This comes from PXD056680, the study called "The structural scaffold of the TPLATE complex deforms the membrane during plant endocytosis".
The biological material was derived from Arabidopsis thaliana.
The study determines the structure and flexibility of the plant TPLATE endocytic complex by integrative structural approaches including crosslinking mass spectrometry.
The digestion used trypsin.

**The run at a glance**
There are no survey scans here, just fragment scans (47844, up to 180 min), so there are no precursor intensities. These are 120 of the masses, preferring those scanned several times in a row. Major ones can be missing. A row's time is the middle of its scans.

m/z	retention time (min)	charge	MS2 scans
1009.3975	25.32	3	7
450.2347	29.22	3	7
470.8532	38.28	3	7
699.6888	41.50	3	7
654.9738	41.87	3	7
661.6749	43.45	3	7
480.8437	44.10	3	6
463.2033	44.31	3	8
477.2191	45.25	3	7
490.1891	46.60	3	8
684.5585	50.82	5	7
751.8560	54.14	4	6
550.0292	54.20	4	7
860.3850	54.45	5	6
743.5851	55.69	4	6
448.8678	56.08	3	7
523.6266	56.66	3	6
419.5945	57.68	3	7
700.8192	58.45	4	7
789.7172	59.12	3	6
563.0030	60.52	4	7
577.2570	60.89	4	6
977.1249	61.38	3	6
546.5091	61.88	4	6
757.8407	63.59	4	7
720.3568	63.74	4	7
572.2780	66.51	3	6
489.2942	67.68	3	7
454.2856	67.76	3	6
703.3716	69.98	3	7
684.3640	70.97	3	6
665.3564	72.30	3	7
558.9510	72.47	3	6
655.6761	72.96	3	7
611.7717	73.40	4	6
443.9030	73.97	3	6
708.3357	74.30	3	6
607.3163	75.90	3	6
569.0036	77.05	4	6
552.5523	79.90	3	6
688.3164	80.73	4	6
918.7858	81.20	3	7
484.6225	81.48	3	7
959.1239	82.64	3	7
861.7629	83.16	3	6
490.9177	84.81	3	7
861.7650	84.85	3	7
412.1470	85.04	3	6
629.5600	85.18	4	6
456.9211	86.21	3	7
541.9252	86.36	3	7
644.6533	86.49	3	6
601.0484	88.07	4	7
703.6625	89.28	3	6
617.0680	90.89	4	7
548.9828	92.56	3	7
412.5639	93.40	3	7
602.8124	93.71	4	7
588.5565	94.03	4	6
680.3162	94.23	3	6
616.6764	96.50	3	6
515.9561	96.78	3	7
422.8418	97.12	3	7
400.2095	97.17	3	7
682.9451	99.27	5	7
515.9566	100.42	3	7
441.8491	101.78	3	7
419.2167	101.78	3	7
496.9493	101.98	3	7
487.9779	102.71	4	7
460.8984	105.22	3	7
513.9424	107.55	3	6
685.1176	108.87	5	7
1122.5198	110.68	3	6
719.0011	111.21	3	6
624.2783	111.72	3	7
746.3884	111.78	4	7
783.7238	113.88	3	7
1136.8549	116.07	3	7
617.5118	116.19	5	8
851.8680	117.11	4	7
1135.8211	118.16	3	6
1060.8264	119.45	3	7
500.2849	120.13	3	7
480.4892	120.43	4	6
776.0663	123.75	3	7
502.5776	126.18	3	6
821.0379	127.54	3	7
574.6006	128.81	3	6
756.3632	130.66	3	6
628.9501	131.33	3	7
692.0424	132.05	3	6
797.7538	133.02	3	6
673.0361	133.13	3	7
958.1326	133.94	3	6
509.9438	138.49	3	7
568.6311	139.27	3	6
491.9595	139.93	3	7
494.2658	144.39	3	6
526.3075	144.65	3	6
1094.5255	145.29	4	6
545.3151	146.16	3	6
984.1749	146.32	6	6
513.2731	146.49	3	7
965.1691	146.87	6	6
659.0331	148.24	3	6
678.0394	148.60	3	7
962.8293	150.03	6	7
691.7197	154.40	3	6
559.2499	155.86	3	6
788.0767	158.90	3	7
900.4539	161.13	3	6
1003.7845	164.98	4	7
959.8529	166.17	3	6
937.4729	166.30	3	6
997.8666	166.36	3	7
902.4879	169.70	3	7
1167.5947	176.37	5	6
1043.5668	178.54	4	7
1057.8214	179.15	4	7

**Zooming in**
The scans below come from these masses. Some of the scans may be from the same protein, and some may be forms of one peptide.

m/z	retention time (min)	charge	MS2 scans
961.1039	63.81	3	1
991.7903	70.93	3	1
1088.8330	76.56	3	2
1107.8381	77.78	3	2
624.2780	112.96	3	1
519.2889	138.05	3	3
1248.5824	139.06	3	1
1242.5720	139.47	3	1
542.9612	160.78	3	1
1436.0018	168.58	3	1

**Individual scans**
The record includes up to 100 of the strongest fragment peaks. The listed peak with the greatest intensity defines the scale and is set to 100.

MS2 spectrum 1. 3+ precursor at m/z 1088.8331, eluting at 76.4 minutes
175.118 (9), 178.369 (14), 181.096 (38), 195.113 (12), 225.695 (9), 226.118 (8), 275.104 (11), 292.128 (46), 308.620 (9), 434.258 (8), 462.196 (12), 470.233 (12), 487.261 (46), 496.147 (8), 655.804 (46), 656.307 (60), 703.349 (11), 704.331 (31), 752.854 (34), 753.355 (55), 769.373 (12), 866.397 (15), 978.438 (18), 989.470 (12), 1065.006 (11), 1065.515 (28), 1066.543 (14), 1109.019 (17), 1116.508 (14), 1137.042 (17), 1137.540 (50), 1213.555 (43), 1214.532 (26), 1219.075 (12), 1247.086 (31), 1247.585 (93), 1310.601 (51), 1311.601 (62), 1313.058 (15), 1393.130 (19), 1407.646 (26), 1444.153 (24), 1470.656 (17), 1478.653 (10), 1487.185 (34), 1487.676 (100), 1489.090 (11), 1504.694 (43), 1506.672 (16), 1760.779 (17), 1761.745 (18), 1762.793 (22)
ID: YQSTYEGYGSPIREEPPPPYSYSEPQSR (confidence 99%)
From: SH3 domain-containing protein (AXX17_At2g06100, A0A178VS05)
Marked peaks: y1 +R at 175.118; y4 +PQS at 487.261; y6 +SE at 703.349; y7 +Y at 866.397; y9 +YS at 1116.508; y10 +P at 1213.555; y11 +P at 1310.601; y11^2 at 655.804; y12 +P at 1407.646; y12^2 at 704.331; y13 +P at 1504.694; y13^2 at 752.854; y15 +EE at 1762.793; y18^2 +PIR at 1065.006; y20^2 +GS at 1137.042; y22^2 +GY at 1247.086; y23^2 +E at 1311.601; y24^2 +Y at 1393.130; y26^2 +ST at 1487.185; b2 +YQ at 292.128; b15 at 1760.779; y4-NH3 at 470.233; y13-NH3 at 1487.676; y26-NH3^2 at 1478.653; b2-NH3 at 275.104; b4-H2O at 462.196; int. PP at 195.113; int. PQ at 226.118; y11^2+i at 656.307; y13^2+i at 753.355; y18^2+i at 1065.515

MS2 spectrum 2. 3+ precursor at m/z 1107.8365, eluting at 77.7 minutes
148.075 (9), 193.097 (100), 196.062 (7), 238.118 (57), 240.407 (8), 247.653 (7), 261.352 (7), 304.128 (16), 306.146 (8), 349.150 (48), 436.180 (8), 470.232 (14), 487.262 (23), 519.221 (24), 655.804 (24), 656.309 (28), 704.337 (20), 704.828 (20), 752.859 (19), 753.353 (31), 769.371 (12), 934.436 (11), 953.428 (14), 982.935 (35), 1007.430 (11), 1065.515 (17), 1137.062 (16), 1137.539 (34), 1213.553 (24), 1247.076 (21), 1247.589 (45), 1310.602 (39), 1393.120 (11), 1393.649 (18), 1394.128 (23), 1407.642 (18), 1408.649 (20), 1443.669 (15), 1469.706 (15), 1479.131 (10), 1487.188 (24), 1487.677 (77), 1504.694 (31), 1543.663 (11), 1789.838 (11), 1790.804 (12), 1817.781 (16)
ID: [Carbamidomethyl]-YQSTYEGYGSPIREEPPPPYSYSEPQSR (confidence 40%)
From: SH3 domain-containing protein (AXX17_At2g06100, A0A178VS05), if the peptide is right
Marked peaks: y4 at 487.262; y8 at 953.428; y10 +PY at 1213.553; y11 +P at 1310.602; y11^2 at 655.804; y12 +P at 1407.642; y12^2 at 704.337; y13 +P at 1504.694; y13^2 at 752.859; y20^2 at 1137.062; y22^2 +GY at 1247.076; y24^2 +YE at 1393.120; y25^2 +T at 1443.669; y26^2 +S at 1487.188; b2 +[Carbamidomethyl]-YQ at 349.150; b3 +S at 436.180; b15 at 1817.781; y4-NH3 at 470.232; y13-NH3 at 1487.677; b4-H2O at 519.221; a1 at 193.097; y11^2+i at 656.309; y12+i at 1408.649

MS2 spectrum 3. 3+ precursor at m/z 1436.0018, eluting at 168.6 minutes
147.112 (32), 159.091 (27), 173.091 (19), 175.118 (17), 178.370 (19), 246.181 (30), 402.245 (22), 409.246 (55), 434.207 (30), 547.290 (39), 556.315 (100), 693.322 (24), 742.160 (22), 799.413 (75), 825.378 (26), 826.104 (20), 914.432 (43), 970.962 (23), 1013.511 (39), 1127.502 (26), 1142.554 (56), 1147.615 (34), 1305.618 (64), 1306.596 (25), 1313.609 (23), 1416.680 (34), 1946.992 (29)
ID: [Carbamidomethyl]-FGTALYDFTAGGDDELNLTAEEELEIEYEVDGWFYVK (confidence 30%)
From: SH3 domain-containing protein (AXX17_At2g06100, A0A178VS05), if the peptide is right
Marked peaks: y1 +K at 147.112; y2 +V at 246.181; y3 +Y at 409.246; y4 +F at 556.315; y6 +GW at 799.413; y7 +D at 914.432; y8 +V at 1013.511; y9 +E at 1142.554; y10 +Y at 1305.618; b4 at 434.207; b5 +L at 547.290; b7 +YD at 825.378; int. TA at 173.091; imm(W) at 159.091

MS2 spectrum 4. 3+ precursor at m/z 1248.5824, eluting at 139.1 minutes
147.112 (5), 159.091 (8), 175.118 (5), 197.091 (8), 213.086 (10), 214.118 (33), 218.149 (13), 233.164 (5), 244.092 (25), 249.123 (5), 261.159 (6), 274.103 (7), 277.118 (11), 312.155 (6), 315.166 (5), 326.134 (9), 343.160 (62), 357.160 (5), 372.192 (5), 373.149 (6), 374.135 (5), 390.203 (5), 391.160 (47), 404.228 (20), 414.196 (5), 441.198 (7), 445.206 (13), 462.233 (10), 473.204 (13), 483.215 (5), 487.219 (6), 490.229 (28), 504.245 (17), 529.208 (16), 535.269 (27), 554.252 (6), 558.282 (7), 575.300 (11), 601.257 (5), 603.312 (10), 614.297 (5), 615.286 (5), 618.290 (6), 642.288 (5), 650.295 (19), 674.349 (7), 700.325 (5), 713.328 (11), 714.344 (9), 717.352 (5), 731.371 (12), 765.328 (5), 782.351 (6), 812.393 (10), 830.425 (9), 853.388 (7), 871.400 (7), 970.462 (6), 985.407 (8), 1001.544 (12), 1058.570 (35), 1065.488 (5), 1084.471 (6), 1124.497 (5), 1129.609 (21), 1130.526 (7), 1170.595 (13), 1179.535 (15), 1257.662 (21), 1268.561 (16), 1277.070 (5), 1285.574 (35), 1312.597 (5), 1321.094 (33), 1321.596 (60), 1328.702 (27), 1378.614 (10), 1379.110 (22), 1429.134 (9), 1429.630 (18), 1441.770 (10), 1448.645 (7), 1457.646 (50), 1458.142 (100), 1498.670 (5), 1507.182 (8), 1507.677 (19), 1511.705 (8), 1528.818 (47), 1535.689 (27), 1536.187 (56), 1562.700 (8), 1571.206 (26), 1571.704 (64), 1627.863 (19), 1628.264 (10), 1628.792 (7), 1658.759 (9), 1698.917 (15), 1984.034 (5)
ID: VNEFIAGVGTDAPDVEEENVFSRPSVGYDDMWAK (confidence 99%)
From: SH3 domain-containing protein (AXX17_At2g06100, A0A178VS05)
Marked peaks: y1 +K at 147.112; y2 +A at 218.149; y3 +W at 404.228; y4 +M at 535.269; y5 +D at 650.295; y6 +D at 765.328; y8 +GY at 985.407; y9 +V at 1084.471; y11 +PS at 1268.561; y14 +FSR at 1658.759; y18^2 at 1065.488; y20^2 +VE at 1179.535; y22^2 +PD at 1285.574; y23^2 +A at 1321.094; y24^2 +D at 1378.614; y25^2 +T at 1429.134; y26^2 +G at 1457.646; y27^2 +V at 1507.182; y28^2 +G at 1535.689; y29^2 +A at 1571.206; b2 +VN at 214.118; b3 +E at 343.160; b4 +F at 490.229; b5 +I at 603.312; b6 +A at 674.349; b7 +G at 731.371; y22-NH3^2 at 1277.070; y26-H2O^2 at 1448.645; y27-NH3^2 at 1498.670; y29-NH3^2 at 1562.700; b2-NH3 at 197.091; b3-NH3 at 326.134; b4-NH3 at 473.204; b7-NH3 at 714.344; a3 at 315.166; a4 at 462.233; int. PD at 213.086; int. FI-CO at 233.164; int. NE at 244.092; int. EF-CO at 249.123; int. FI at 261.159; int. GTD at 274.103; int. EF at 277.118; int. PDV at 312.155; int. EFI-H2O at 372.192; int. NEF-H2O at 373.149; int. EFI at 390.203; int. NEF at 391.160; int. PDVE at 441.198; int. NEFI at 504.245; imm(W) at 159.091; y23^2+i at 1321.596; y24^2+i at 1379.110; y25^2+i at 1429.630; y26^2+i at 1458.142; y27^2+i at 1507.677; y28^2+i at 1536.187; y29^2+i at 1571.704

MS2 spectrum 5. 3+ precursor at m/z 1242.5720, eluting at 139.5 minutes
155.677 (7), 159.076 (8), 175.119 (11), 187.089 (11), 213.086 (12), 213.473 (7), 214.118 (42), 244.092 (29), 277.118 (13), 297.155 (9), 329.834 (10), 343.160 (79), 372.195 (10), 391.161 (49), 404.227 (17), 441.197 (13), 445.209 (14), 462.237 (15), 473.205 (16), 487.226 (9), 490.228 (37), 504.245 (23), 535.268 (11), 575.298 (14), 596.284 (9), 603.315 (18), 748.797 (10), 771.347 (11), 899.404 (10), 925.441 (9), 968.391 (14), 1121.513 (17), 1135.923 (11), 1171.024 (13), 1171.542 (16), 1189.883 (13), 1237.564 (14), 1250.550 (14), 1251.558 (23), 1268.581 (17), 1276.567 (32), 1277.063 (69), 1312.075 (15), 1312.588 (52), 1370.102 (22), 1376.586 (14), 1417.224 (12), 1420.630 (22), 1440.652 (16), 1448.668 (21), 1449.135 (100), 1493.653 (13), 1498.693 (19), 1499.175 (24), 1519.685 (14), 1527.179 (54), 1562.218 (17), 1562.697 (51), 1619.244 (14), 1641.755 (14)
ID: VNEFIAGVGTDAPDVEEENVFSRPSVGYD[Dehydrated]DMWAK (confidence 10%); VNEFIAGVGTDAPDVEEENVFSRPSVGYDD[Dehydrated]MWAK (confidence 10%); VNEFIAGVGTDAPDVEEENVFSRPS[Dehydrated]VGYDDMWAK (confidence 5%)
These differ only in where the modification sits.
From: SH3 domain-containing protein (AXX17_At2g06100, A0A178VS05), if the peptide is right
Marked peaks for the first candidate: y3 +WAK at 404.227; y4 +M at 535.268; y11 at 1250.550; y22^2 at 1276.567; y23^2 +A at 1312.075; y29^2 at 1562.218; b2 +VN at 214.118; b3 +E at 343.160; b4 +F at 490.228; b5 +I at 603.315; b4-NH3 at 473.205; int. NEF at 391.161; int. PDVE at 441.197; int. NEFI at 504.245; y22^2+i at 1277.063

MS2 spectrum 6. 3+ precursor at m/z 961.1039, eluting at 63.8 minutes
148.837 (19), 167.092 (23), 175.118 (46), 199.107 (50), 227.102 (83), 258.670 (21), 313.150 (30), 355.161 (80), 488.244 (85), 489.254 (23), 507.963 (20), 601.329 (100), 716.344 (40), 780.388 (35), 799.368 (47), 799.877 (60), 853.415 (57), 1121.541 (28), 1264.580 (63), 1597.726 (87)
ID: PEQPTNIATTC[Carbamidomethyl]APESSSGSLHDLPSER (confidence 90%)
From: Ubiquitin-like domain-containing protein (Q9FH07)
Marked peaks: y1 +R at 175.118; y4 +PSE at 488.244; y5 +L at 601.329; y7 +HD at 853.415; y15^2 at 799.368; b2 +PE at 227.102; b3 +Q at 355.161; b7 at 780.388; b15 at 1597.726; a2 at 199.107; int. PTN at 313.150

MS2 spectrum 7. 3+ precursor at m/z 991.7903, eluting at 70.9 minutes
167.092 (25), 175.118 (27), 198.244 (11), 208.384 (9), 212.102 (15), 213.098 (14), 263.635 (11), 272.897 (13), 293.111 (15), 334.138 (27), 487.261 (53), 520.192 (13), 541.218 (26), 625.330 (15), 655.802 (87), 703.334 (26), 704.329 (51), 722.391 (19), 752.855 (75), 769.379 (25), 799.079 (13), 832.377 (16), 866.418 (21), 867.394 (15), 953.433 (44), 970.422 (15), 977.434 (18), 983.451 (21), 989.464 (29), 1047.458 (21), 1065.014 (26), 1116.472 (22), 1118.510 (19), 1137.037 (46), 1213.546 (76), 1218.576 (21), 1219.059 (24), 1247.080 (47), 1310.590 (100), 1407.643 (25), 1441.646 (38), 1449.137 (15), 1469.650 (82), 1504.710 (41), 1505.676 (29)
Relative to scan 1, the neutral mass is about 291.13 Da lighter. Recurring here: that scan's y11^2, y12, y12^2, y13, y13^2, y18^2, y20^2 and y22^2. Moved by the same mass: that scan's b15 to 1469.650 (b13 here).
ID: STYEGYGSPIREEPPPPYSYSEPQSR (confidence 99%)
From: SH3 domain-containing protein (AXX17_At2g06100, A0A178VS05)
Marked peaks: y1 +R at 175.118; y4 +PQS at 487.261; y6 +SE at 703.334; y8 +SY at 953.433; y10 +PY at 1213.546; y11 +P at 1310.590; y11^2 at 655.802; y12 +P at 1407.643; y12^2 at 704.329; y13 +P at 1504.710; y13^2 at 752.855; y18^2 at 1065.014; y20^2 +GS at 1137.037; y21^2 +Y at 1218.576; y22^2 +G at 1247.080; b13 at 1469.650; b15^2 +PP at 832.377; b3-H2O at 334.138; a13 at 1441.646; int. YE at 293.111; int. PIREE at 625.330

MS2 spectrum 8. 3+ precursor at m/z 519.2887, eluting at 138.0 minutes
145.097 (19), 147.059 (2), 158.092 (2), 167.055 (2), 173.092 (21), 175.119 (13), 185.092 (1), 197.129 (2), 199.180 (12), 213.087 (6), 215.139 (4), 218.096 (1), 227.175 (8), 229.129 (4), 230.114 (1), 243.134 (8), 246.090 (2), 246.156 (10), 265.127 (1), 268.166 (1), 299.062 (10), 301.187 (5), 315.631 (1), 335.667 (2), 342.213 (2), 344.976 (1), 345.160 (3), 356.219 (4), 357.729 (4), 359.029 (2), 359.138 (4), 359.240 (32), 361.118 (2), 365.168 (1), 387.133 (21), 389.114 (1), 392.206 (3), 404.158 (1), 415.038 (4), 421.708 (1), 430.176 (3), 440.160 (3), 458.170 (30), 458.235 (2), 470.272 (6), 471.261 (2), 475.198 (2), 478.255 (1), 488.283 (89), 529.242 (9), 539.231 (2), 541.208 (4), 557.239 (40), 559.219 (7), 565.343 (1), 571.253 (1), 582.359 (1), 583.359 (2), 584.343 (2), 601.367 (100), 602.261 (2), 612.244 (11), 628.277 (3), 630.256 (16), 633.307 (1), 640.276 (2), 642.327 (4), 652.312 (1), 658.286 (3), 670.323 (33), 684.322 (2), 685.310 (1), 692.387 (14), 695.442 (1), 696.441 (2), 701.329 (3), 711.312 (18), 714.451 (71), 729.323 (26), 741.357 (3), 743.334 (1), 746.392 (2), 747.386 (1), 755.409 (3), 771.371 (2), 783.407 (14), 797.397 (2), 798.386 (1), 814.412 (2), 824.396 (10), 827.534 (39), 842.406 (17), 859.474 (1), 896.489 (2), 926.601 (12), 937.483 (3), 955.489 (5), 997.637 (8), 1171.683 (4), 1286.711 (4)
ID: no confident match

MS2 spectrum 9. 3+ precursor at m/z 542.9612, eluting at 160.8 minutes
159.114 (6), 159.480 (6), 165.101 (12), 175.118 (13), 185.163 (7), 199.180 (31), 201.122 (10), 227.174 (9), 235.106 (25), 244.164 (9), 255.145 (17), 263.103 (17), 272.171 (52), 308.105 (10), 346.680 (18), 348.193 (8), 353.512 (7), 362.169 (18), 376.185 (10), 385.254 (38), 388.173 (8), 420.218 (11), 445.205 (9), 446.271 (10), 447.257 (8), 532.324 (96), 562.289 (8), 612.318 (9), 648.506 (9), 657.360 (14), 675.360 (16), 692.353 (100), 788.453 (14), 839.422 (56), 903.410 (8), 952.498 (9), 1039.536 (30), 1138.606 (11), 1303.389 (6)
ID: LLDFVSLFC[Carbamidomethyl]FIPR (confidence 99%)
From: SH3 domain-containing protein (AXX17_At2g06100, A0A178VS05)
Marked peaks: y1 +R at 175.118; y2 +P at 272.171; y3 +I at 385.254; y4 +F at 532.324; y5 +C[Carbamidomethyl] at 692.353; y5^2 at 346.680; y6 +F at 839.422; y6^2 at 420.218; y7 +L at 952.498; y8 +S at 1039.536; y9 +V at 1138.606; b2 +LL at 227.174; b7 at 788.453; y2-NH3 at 255.145; b6-H2O at 657.360; a2 at 199.180; int. SL at 201.122; int. DF-CO at 235.106; int. DF at 263.103; int. FC[Carbamidomethyl] at 308.105; int. SLF at 348.193; int. DFV at 362.169; int. LDF at 376.185; int. FVSL at 447.257

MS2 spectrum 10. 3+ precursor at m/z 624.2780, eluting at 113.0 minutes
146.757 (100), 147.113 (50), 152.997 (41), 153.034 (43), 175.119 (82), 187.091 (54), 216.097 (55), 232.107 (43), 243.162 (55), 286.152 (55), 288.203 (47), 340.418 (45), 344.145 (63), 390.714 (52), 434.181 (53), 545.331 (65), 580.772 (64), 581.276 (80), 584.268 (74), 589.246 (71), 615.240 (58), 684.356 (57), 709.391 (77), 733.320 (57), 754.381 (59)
ID: no confident match

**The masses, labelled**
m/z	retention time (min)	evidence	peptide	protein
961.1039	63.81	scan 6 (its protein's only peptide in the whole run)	PEQPTNIATTC[Carbamidomethyl]APESSSGSLHDLPSER	Ubiquitin-like domain-containing protein (Q9FH07) (rests on one peptide)
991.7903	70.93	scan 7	STYEGYGSPIREEPPPPYSYSEPQSR	SH3 domain-containing protein (A0A178VS05)
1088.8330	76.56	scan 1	YQSTYEGYGSPIREEPPPPYSYSEPQSR	SH3 domain-containing protein (A0A178VS05)
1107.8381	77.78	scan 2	[Carbamidomethyl]-YQSTYEGYGSPIREEPPPPYSYSEPQSR (only a guess)	SH3 domain-containing protein (A0A178VS05), if the peptide is right
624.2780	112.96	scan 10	unlabelled	-
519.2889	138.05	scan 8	unlabelled	-
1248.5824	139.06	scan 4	VNEFIAGVGTDAPDVEEENVFSRPSVGYDDMWAK	SH3 domain-containing protein (A0A178VS05)
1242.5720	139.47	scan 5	VNEFIAGVGTDAPDVEEENVFSRPSVGYD[Dehydrated]DMWAK (only a guess)	SH3 domain-containing protein (A0A178VS05), if the peptide is right
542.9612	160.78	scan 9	LLDFVSLFC[Carbamidomethyl]FIPR	SH3 domain-containing protein (A0A178VS05)
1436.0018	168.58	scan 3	[Carbamidomethyl]-FGTALYDFTAGGDDELNLTAEEELEIEYEVDGWFYVK (only a guess)	SH3 domain-containing protein (A0A178VS05), if the peptide is right

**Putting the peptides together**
- Scans 1, 4, 7 and 9: 4 peptides of SH3 domain-containing protein (AXX17_At2g06100, A0A178VS05). These scans cover residues 889-901, 988-1021 and 1081-1108 of its 1196 residues. Scans 2, 3 and 5 may belong here too.